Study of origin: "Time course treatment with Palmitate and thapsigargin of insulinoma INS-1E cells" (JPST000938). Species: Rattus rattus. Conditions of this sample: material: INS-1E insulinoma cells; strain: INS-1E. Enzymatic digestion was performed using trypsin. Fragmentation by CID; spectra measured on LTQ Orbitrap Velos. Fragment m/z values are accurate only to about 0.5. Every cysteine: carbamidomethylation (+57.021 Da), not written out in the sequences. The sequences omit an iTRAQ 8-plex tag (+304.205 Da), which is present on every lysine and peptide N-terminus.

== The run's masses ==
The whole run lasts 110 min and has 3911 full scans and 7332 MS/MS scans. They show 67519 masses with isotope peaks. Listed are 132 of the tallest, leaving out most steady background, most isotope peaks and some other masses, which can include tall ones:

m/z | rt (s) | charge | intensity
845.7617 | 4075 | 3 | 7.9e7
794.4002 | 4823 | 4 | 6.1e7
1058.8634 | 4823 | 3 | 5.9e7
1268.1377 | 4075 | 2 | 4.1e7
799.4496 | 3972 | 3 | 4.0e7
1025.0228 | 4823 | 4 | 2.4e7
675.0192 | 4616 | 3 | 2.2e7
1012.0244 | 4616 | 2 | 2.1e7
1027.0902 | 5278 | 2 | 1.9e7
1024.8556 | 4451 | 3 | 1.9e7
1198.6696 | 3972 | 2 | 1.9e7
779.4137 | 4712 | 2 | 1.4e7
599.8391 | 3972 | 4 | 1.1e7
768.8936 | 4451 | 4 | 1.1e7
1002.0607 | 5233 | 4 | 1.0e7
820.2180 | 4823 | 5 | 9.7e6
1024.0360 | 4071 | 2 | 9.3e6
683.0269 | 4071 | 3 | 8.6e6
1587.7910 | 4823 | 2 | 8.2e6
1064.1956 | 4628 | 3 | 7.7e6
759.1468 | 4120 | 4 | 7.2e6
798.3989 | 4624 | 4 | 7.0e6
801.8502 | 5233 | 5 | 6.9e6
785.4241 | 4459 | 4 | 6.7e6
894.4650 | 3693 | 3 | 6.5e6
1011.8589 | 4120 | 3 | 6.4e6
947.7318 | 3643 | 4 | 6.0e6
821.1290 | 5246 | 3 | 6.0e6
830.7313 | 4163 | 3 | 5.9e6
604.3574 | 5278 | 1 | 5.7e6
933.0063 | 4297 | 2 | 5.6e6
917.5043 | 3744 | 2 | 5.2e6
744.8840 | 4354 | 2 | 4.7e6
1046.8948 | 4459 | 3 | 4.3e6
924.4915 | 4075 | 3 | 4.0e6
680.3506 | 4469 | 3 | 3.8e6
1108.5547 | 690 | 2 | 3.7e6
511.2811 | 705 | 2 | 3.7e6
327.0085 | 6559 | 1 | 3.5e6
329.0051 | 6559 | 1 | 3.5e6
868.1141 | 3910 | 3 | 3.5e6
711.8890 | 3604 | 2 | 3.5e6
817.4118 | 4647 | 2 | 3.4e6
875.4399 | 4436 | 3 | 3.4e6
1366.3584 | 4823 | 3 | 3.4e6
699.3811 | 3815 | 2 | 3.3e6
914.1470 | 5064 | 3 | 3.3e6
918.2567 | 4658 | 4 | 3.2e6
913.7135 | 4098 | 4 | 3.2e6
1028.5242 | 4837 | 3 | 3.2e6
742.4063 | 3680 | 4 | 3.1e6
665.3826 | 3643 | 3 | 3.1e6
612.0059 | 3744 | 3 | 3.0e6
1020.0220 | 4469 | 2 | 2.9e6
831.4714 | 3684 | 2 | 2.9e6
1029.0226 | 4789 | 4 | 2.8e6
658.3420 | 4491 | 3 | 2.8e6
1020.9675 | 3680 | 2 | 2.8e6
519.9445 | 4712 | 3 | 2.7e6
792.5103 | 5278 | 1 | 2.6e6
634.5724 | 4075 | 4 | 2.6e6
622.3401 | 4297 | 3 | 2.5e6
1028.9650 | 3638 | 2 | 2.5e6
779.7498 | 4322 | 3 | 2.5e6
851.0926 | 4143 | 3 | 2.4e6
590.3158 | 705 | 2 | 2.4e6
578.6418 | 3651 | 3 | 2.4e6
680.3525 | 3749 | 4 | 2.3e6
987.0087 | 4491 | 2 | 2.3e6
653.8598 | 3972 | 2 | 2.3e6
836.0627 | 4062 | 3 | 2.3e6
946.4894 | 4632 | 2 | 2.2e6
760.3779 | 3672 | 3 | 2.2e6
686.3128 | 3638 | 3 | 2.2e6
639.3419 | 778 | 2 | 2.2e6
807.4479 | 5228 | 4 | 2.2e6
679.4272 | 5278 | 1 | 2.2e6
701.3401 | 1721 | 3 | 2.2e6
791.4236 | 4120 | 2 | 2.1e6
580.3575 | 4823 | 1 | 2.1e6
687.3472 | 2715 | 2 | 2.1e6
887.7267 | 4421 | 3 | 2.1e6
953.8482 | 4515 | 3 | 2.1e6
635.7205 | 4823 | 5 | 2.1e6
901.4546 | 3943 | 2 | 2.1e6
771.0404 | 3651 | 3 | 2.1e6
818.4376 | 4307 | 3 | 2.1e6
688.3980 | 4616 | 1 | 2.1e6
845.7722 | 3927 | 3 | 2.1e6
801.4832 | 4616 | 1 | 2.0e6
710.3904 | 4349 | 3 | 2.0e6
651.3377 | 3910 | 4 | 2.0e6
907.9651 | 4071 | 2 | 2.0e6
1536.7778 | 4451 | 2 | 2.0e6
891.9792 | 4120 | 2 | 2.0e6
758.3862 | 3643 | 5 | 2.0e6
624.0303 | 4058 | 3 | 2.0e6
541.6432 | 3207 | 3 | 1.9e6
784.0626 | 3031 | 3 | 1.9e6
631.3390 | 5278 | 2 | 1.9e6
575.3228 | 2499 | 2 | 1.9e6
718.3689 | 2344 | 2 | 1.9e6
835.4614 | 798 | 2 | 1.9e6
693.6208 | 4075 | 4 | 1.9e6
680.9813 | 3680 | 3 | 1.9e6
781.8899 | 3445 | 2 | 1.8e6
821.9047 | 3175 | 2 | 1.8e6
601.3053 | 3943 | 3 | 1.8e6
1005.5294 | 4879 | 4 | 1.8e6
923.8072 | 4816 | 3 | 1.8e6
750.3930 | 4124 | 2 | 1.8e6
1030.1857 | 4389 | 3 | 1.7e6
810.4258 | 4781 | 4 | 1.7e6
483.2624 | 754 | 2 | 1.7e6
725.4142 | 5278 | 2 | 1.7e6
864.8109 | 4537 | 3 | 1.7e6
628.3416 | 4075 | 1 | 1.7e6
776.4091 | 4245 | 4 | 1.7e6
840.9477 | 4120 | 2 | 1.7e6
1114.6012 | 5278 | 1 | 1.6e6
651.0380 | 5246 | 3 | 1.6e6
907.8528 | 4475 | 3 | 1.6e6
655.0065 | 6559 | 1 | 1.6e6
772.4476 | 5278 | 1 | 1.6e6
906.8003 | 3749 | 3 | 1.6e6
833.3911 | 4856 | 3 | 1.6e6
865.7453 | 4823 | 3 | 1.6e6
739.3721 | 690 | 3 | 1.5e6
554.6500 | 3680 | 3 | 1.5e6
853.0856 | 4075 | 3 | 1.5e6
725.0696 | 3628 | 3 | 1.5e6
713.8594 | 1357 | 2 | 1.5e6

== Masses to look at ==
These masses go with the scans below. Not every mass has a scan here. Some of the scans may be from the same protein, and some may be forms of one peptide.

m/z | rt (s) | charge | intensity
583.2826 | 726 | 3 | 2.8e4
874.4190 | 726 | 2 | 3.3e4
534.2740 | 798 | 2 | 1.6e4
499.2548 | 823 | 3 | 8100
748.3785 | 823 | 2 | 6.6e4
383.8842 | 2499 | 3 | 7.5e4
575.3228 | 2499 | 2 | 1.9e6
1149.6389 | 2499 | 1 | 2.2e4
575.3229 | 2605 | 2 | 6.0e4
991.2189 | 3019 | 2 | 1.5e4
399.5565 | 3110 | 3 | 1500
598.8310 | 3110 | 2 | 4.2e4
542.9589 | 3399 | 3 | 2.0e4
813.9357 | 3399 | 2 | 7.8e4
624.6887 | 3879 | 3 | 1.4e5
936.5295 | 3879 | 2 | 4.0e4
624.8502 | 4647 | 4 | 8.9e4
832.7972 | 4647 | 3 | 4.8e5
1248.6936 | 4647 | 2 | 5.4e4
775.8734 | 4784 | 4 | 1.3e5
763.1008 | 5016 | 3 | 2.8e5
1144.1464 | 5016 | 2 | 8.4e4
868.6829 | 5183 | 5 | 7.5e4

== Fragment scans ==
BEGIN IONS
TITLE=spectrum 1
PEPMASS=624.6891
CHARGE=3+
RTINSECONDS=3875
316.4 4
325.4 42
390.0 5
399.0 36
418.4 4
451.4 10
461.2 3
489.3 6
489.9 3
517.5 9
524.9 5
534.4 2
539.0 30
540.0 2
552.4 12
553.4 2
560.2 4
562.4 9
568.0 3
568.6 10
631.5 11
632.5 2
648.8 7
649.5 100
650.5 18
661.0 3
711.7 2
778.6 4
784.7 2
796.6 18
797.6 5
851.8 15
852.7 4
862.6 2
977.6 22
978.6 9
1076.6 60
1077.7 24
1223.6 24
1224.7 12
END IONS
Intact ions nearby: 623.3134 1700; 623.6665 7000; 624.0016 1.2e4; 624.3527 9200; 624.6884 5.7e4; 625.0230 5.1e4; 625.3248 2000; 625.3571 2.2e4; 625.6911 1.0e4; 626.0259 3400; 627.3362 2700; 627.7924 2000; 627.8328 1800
Proposed sequence: LVTDEDVFPTK 99%
From: MOB kinase activator 2 (Mob2, A0ABK0LBN8, Rattus norvegicus)
Labelled peaks: y1 (451.4), y2 (552.4), y3 (649.5), y3^2 (325.4), y4 (796.6), y4^2 (399.0), b1 (418.4), b2 (517.5), b5 (862.6), b6 (977.6), b6^2 (489.3), b7 (1076.6), b7^2 (539.0), b8 (1223.6), b9^2 (661.0), y2-H2O (534.4), y3-H2O (631.5), y4-H2O (778.6), y2 M+1 (553.4), y3 M+1 (650.5), y4 M+1 (797.6), b6 M+1 (978.6), b7 M+1 (1077.7), b8 M+1 (1224.7)

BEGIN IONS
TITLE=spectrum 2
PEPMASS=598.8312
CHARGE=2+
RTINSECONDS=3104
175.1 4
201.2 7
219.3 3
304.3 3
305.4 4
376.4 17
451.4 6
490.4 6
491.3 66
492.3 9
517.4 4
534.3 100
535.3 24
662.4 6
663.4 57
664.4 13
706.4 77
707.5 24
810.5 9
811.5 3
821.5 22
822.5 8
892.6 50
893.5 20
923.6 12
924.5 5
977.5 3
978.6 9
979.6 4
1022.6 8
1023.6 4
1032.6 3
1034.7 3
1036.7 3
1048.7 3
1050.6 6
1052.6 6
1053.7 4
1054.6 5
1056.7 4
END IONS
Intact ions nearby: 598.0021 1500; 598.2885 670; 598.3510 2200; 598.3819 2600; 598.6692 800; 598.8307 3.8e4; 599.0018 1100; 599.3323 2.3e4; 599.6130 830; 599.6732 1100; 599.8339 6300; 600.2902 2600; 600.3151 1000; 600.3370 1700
Proposed sequence: ADGDFLVR 99%
From: SHC-transforming protein 2 (Shc2, O70142, Rattus norvegicus)
Labelled peaks: y1 (175.1), y4 (534.3), y6 (706.4), y7 (821.5), b1 (376.4), b2 (491.3), b4 (663.4), b5 (810.5), b6 (923.6), b7 (1022.6), y4-NH3 (517.4), b2 M+1 (492.3), y4 M+1 (535.3), b4 M+1 (664.4), y6 M+1 (707.5), b5 M+1 (811.5), y7 M+1 (822.5), b6 M+1 (924.5), b7 M+1 (1023.6)

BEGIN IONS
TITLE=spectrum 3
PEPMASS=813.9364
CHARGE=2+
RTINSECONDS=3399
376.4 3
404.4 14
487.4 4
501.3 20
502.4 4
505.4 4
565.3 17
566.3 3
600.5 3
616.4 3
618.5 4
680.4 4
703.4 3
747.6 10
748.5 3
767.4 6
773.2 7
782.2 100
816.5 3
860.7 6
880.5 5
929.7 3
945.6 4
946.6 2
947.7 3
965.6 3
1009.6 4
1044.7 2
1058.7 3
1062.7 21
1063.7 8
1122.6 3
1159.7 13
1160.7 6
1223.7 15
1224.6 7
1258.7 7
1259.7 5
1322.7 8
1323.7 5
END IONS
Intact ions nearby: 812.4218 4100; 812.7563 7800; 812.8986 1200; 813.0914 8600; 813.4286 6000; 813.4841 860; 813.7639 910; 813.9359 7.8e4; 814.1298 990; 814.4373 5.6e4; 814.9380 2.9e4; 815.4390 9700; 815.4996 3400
Proposed sequence: VTLELSN(deam)GSM(ox)VR 99%
From: Anaphase-promoting complex subunit 1 (Anapc1, A6HQ36, Rattus norvegicus)
Labelled peaks: y5 (565.3), y6 (680.4), y7 (767.4), y8 (880.5), y9 (1009.6), y10 (1122.6), y11 (1223.7), b1 (404.4), b2 (505.4), b3 (618.5), b4 (747.6), b5 (860.7), b6 (947.7), b7 (1062.7), b2-H2O (487.4), b3-H2O (600.5), b6-H2O (929.7), b7-H2O (1044.7), a1 (376.4), y5 M+1 (566.3), b4 M+1 (748.5), b7 M+1 (1063.7), y11 M+1 (1224.6)

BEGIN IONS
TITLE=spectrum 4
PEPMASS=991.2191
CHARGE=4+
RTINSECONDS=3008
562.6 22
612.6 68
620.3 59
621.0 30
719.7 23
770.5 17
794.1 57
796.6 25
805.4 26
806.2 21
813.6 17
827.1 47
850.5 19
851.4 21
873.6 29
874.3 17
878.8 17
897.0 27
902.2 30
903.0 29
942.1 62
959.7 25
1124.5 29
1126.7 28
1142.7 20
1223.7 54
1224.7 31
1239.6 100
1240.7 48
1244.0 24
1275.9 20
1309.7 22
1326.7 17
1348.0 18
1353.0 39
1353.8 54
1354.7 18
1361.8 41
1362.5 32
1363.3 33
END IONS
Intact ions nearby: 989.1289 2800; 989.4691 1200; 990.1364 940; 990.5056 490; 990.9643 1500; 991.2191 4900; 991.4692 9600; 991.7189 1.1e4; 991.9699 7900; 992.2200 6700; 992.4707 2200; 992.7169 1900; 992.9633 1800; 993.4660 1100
Proposed sequence: EFHHGPDPTDTAP(ox)GEQDQDVASSPPESSFQK 30% / EFHHGPDPTDTAPGEQDQDVASSP(ox)PESSFQK 5%
The site of the modification is ambiguous.
From: Endoplasmic reticulum resident protein 44 (Erp44, A6KJF6, Rattus norvegicus), if the peptide is right
Labelled peaks (first sequence): y4 (813.6), y7 (1126.7), y8 (1223.7), y8^2 (612.6), b7 (1124.5), b10^2 (719.7), b12^2 (805.4), b22^2 (1326.7), y4-NH3 or b12-H2O^2 (796.6), y8 M+1 (1224.7)

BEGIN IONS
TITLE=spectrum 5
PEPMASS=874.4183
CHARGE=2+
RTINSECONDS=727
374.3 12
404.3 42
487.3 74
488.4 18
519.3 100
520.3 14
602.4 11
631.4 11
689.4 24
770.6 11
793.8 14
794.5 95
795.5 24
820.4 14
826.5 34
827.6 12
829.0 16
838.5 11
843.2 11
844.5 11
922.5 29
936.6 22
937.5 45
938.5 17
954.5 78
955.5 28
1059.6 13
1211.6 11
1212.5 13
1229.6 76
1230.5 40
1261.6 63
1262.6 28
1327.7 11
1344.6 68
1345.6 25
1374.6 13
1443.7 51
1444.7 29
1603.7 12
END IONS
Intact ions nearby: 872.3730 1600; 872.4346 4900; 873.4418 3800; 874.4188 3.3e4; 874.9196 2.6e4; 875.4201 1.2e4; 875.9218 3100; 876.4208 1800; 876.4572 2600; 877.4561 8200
Proposed sequence: VDCDQHSDIAQR 99%
From: Endoplasmic reticulum resident protein 44 (Erp44, A6KJF6, Rattus norvegicus)
Labelled peaks: y3 (374.3), y4 (487.3), y5 (602.4), y6 (689.4), y7 (826.5), y8 (954.5), y10 (1229.6), y11 (1344.6), b1 (404.3), b2 (519.3), b4 (794.5), b5 (922.5), b6 (1059.6), b8 (1261.6), b8^2 (631.4), b9 (1374.6), y8-H2O (936.6), y8-NH3 (937.5), y10-H2O (1211.6), y10-NH3 (1212.5), y4 M+1 (488.4), b2 M+1 (520.3), b4 M+1 (795.5), y7 M+1 (827.6), y8-NH3 M+1 (938.5), y8 M+1 (955.5), y10 M+1 (1230.5), b8 M+1 (1262.6), y11 M+1 (1345.6)

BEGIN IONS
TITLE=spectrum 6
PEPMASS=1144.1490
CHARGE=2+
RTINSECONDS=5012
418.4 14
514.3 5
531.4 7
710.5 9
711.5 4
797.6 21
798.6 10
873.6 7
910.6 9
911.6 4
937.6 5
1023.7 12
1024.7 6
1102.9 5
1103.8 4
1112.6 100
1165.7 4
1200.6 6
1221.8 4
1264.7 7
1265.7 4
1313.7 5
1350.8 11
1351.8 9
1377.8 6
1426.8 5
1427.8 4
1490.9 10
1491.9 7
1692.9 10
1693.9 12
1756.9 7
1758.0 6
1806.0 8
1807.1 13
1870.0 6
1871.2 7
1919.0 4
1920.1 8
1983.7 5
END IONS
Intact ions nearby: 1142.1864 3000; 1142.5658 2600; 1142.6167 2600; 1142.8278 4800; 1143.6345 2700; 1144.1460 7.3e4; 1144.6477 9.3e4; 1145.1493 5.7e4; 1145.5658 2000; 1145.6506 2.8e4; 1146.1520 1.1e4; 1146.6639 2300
Proposed sequence: LLGSM(ox)DEVVLLSPVPELR 99%
From: Anaphase-promoting complex subunit 1 (Anapc1, A6HQ36, Rattus norvegicus)
Labelled peaks: y4 (514.3), y6 (710.5), y7 (797.6), y8 (910.6), y9 (1023.7), y11 (1221.8), y12 (1350.8), y16 (1756.9), y17 (1870.0), b1 (418.4), b2 (531.4), b6 (937.6), b8 (1165.7), b9 (1264.7), b10 (1377.8), b11 (1490.9), y6 M+1 (711.5), y7 M+1 (798.6), y8 M+1 (911.6), y9 M+1 (1024.7), b9 M+1 (1265.7), y12 M+1 (1351.8), b11 M+1 (1491.9), y16 M+1 (1758.0)

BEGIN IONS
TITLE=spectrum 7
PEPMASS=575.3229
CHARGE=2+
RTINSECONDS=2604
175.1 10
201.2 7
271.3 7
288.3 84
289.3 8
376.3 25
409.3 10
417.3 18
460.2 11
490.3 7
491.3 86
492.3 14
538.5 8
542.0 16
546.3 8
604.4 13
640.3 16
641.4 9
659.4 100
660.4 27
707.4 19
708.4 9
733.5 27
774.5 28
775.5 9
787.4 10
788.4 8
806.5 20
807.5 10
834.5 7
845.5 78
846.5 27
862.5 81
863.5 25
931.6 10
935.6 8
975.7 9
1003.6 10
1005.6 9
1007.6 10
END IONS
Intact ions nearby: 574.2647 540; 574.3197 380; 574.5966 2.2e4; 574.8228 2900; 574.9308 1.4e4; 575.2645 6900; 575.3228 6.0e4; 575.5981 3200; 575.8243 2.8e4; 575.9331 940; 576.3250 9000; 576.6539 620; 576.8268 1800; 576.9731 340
Proposed sequence: ADIEEIR 85% / ADLEEIR 10%
The I/L forms fit the peaks equally well.
From: Nucleobindin-2 (Nucb2, Q9JI85, Rattus norvegicus) (or a close relative)
Labelled peaks (first sequence): y1 (175.1), y2 (288.3), y3 (417.3), y4 (546.3), y5 (659.4), y6 (774.5), b1 (376.3), b2 (491.3), b3 (604.4), b4 (733.5), b5 (862.5), b6 (975.7), y2-NH3 (271.3), a5 (834.5), b2 M+1 (492.3), y5 M+1 (660.4), y6 M+1 (775.5), b5 M+1 (863.5)

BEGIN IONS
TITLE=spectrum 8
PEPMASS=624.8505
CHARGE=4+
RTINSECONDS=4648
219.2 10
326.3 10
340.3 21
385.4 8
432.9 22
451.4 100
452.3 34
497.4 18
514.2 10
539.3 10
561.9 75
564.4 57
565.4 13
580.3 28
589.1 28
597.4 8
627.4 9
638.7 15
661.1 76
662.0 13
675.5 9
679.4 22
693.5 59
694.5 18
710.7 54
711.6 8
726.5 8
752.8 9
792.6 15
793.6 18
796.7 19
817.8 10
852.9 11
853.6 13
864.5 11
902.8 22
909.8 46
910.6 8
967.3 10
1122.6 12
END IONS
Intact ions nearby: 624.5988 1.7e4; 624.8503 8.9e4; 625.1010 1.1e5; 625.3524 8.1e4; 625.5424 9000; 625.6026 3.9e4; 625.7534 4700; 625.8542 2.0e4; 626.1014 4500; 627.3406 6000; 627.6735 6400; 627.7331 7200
Proposed sequence: M(ox)QVNAEEVVVGDLVEIK 99%
From: Sodium/potassium-transporting ATPase subunit alpha-3 (Atp1a3, P06687, Rattus norvegicus)
Labelled peaks: y1 (451.4), y2 (564.4), y3 (693.5), y4 (792.6), y7^2 (539.3), y8^2 (589.1), y9^2 (638.7), y11^2 (752.8), y14^2 (909.8), b2 (580.3), b3 (679.4), b3^2 (340.3), b4 (793.6), b5 (864.5), b5^2 (432.9), b6^2 (497.4), b7 (1122.6), b7^2 (561.9), b9^2 (661.1), b10^2 (710.7), b12^2 (796.7), b14^2 (902.8), b15^2 (967.3), y3-H2O (675.5), b13^2 or y13^2 (852.9), y2 M+1 (565.4), y3 M+1 (694.5)

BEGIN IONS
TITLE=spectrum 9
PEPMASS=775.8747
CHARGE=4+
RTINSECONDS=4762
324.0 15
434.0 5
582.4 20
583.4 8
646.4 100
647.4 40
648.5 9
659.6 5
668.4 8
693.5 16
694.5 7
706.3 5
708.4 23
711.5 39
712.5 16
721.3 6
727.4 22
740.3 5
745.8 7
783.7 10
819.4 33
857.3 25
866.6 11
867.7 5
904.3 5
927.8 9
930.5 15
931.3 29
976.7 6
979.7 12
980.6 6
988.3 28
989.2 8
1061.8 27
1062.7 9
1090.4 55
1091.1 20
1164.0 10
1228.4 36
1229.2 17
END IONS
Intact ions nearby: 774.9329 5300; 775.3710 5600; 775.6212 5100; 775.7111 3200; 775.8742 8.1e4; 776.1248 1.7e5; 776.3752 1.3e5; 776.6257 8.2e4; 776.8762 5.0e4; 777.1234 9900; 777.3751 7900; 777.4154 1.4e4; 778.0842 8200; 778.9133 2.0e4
Proposed sequence: VTYVVLDEADRMFDM(diox)GFEPQVM(ox)R 15% / VTYVVLDEADRM(diox)FDMGFEPQVM(ox)R 15%
The site of the modification is ambiguous.
From: Probable ATP-dependent RNA helicase DDX46 (Ddx46, Q62780, Rattus norvegicus), if the peptide is right
Labelled peaks (first sequence): y5 (646.4), y5^2 (324.0), y18^3 (745.8), b3 (668.4), b5 (866.6), b5^2 (434.0), b11^2 (783.7), b16^2 (1090.4), b17^2 (1164.0), b18^2 (1228.4), y15-H2O^2 (930.5), b6 or y8 (979.7), b15^2 or y17^2 (1061.8), y5 M+1 (647.4), b5 M+1 (867.7)

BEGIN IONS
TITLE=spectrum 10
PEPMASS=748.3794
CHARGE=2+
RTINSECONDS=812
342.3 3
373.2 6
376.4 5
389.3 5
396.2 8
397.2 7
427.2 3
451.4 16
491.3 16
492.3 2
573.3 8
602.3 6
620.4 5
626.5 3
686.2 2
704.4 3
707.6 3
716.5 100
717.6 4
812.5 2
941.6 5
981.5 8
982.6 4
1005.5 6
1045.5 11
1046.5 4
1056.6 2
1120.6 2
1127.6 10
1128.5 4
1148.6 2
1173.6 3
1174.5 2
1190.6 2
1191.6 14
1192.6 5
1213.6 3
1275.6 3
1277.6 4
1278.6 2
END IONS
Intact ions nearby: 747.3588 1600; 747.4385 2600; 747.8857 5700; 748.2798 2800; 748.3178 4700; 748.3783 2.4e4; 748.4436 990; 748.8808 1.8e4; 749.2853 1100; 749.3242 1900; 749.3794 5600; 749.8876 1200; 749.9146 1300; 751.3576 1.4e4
Proposed sequence: ADEM(ox)YDK 99%
From: Mitochondrial import receptor subunit TOM70 (Tomm70, Q75Q39, Rattus norvegicus)
Labelled peaks: y1 (451.4), y5 (1005.5), y6 (1120.6), b1 (376.4), b2 (491.3), b3 (620.4), b6 (1045.5), b3-H2O (602.3), b2 M+1 (492.3), b6 M+1 (1046.5)

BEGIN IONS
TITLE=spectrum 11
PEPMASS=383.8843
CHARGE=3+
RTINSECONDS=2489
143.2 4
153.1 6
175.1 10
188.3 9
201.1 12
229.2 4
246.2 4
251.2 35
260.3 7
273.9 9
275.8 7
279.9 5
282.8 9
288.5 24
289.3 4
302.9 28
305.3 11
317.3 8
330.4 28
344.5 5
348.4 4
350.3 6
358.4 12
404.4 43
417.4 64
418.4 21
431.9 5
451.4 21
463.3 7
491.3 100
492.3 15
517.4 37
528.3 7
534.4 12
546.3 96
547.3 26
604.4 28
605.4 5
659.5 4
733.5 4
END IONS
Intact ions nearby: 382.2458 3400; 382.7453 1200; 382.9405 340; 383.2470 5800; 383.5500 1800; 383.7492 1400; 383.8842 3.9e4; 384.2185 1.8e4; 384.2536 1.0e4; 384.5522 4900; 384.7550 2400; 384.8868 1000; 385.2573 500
The same neutral mass as scan 7, in a different charge state, but 2 min earlier. Recurring here: scan 7's b2, b3, b4, y1, y3, y4 and y5.
Proposed sequence: ADIEEIR 85% / ADLEEIR 10%
The I/L forms fit the peaks equally well.
From: Nucleobindin-2 (Nucb2, Q9JI85, Rattus norvegicus) (or a close relative)
Labelled peaks (first sequence): y1 (175.1), y3 (417.4), y4 (546.3), y4^2 (273.9), y5 (659.5), y5^2 (330.4), b2 (491.3), b3 (604.4), b3^2 (302.9), b4 (733.5), b5^2 (431.9), y4-H2O (528.3), b4-H2O^2 (358.4), a2 (463.3), y3 M+1 (418.4), b2 M+1 (492.3), y4 M+1 (547.3), b3 M+1 (605.4)

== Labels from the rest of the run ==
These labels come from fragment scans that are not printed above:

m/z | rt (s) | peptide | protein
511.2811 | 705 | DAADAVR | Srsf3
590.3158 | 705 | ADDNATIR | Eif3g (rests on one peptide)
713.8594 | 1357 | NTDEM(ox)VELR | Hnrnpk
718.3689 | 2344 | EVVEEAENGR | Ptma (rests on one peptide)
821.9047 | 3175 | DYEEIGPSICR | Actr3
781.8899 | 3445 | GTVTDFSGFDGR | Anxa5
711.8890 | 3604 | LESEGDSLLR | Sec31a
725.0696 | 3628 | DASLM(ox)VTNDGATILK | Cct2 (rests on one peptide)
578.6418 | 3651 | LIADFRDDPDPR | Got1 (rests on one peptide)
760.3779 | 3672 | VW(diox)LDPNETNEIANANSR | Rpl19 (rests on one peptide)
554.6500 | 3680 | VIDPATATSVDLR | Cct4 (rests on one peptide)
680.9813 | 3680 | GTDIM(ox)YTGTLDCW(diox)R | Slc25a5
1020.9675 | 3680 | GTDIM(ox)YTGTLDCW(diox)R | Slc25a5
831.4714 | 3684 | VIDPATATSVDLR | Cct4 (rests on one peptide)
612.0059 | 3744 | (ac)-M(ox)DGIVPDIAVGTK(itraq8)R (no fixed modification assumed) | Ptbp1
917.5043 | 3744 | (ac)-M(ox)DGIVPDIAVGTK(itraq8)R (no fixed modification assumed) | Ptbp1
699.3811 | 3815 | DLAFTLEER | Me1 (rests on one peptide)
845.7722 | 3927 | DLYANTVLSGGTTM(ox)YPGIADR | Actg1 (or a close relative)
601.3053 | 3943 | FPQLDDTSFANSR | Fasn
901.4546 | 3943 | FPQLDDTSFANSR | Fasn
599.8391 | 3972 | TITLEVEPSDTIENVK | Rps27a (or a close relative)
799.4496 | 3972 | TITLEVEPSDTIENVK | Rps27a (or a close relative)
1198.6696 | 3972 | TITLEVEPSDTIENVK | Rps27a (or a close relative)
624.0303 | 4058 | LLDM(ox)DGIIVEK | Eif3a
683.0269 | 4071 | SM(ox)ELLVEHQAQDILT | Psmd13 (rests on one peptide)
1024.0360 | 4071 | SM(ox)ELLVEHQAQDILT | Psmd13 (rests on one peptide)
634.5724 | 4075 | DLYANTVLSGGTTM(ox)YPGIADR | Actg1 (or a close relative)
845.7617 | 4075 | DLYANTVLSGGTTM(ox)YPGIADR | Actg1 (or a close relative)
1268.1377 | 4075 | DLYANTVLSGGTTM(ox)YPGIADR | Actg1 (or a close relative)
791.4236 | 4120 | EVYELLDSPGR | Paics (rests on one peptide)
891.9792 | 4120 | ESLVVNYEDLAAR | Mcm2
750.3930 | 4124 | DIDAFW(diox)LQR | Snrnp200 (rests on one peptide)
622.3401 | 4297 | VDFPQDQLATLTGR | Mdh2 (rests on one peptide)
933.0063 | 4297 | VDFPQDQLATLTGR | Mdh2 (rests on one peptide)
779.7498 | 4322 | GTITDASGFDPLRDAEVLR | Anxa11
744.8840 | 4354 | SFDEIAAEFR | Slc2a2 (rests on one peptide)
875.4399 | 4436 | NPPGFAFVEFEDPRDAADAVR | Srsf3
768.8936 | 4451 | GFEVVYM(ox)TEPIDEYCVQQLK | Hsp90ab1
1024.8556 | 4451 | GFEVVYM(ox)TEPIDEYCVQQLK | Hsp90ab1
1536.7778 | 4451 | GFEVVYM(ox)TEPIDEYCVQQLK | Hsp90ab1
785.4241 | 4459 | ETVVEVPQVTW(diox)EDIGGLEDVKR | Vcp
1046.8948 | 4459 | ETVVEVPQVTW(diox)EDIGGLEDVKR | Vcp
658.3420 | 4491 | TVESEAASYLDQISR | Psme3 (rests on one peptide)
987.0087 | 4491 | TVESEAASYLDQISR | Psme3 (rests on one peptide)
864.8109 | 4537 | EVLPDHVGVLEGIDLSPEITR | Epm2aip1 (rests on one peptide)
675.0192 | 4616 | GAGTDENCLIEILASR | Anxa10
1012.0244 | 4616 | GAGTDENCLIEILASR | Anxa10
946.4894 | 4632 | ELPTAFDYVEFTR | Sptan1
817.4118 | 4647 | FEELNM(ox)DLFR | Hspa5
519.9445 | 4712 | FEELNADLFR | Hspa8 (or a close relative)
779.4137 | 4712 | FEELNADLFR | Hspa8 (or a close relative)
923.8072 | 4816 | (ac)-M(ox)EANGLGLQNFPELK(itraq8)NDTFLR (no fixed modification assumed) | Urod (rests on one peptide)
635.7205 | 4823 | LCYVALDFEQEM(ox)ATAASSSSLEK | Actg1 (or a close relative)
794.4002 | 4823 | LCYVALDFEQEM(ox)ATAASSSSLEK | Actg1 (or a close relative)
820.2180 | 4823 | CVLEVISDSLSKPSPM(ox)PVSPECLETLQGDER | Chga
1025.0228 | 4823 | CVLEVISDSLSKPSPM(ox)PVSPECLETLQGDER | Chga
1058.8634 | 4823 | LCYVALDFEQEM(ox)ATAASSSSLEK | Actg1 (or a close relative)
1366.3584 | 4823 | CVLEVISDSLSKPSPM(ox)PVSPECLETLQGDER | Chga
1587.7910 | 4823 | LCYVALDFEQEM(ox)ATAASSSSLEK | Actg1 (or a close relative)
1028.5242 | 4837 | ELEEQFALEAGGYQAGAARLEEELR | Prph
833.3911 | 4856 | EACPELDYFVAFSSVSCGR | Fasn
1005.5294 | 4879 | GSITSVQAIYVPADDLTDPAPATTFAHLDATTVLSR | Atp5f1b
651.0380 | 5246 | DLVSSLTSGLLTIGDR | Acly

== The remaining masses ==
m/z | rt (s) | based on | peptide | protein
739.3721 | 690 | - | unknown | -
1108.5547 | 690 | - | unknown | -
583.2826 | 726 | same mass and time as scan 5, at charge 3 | VDCDQHSDIAQR | Erp44
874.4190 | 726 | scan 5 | VDCDQHSDIAQR | Erp44
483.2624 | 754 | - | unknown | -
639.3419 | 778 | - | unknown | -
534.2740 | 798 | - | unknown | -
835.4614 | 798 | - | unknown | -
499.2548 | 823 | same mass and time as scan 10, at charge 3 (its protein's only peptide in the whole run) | ADEM(ox)YDK | Tomm70 (rests on one peptide)
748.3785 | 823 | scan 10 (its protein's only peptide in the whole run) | ADEM(ox)YDK | Tomm70 (rests on one peptide)
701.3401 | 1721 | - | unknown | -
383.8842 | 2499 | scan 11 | ADIEEIR | Nucb2 (or a close relative)
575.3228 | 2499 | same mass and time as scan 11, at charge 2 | ADIEEIR | Nucb2 (or a close relative)
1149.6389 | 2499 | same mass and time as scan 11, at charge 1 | ADIEEIR | Nucb2 (or a close relative)
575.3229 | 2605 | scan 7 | ADIEEIR | Nucb2 (or a close relative)
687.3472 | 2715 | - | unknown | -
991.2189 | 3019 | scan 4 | EFHHGPDPTDTAP(ox)GEQDQDVASSPPESSFQK (only a guess) | Erp44, if the peptide is right
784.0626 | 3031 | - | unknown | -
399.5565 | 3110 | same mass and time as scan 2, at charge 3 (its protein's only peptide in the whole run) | ADGDFLVR | Shc2 (rests on one peptide)
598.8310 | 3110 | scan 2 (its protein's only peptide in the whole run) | ADGDFLVR | Shc2 (rests on one peptide)
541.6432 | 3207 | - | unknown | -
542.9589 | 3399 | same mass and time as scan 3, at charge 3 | VTLELSN(deam)GSM(ox)VR | Anapc1
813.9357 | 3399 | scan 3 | VTLELSN(deam)GSM(ox)VR | Anapc1
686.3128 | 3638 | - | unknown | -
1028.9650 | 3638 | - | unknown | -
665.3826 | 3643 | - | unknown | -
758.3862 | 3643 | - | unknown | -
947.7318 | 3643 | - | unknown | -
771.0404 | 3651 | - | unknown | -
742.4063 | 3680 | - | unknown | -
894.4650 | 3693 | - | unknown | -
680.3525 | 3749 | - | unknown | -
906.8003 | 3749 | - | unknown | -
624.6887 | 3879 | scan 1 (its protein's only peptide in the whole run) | LVTDEDVFPTK | Mob2 (rests on one peptide)
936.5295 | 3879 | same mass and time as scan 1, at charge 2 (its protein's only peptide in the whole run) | LVTDEDVFPTK | Mob2 (rests on one peptide)
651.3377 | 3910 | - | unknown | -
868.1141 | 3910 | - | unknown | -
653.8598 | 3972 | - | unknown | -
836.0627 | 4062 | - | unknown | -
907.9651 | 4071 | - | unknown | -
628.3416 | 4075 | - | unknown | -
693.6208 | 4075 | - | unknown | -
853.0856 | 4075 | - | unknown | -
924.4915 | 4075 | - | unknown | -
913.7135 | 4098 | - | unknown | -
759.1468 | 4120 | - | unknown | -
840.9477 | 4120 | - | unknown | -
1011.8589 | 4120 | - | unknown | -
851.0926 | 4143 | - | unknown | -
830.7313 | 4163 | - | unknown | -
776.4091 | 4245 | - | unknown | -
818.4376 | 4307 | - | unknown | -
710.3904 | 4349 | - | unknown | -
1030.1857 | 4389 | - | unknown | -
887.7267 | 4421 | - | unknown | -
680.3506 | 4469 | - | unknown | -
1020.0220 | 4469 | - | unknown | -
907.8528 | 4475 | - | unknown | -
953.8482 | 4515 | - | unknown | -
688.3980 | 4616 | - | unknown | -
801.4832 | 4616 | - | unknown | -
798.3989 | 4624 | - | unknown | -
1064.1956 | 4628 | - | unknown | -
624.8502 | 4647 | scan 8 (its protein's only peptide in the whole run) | M(ox)QVNAEEVVVGDLVEIK | Atp1a3 (rests on one peptide)
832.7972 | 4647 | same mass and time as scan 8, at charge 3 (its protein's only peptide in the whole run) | M(ox)QVNAEEVVVGDLVEIK | Atp1a3 (rests on one peptide)
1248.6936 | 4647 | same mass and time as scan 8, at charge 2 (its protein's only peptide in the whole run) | M(ox)QVNAEEVVVGDLVEIK | Atp1a3 (rests on one peptide)
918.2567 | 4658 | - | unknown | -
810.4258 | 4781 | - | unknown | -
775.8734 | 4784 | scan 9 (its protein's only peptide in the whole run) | VTYVVLDEADRMFDM(diox)GFEPQVM(ox)R (only a guess) | Ddx46, if the peptide is right (rests on one peptide)
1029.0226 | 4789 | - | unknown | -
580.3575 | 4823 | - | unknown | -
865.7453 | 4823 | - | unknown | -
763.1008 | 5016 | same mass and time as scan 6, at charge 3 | LLGSM(ox)DEVVLLSPVPELR | Anapc1
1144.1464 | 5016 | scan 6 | LLGSM(ox)DEVVLLSPVPELR | Anapc1
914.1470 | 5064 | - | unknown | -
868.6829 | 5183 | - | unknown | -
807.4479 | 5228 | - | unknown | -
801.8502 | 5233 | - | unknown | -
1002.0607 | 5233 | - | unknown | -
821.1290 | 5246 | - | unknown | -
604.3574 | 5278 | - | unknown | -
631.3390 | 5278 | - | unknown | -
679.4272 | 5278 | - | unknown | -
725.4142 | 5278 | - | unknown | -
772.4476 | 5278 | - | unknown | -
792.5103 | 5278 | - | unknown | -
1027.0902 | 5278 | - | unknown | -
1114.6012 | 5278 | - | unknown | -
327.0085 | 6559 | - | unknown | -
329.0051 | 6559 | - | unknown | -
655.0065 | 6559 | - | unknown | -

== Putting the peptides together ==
- Scans 3 and 6: 2 peptides of Anaphase-promoting complex subunit 1 (Anapc1, A6HQ36, Rattus norvegicus). These scans cover residues 544-561 and 595-606 of its 1944 residues.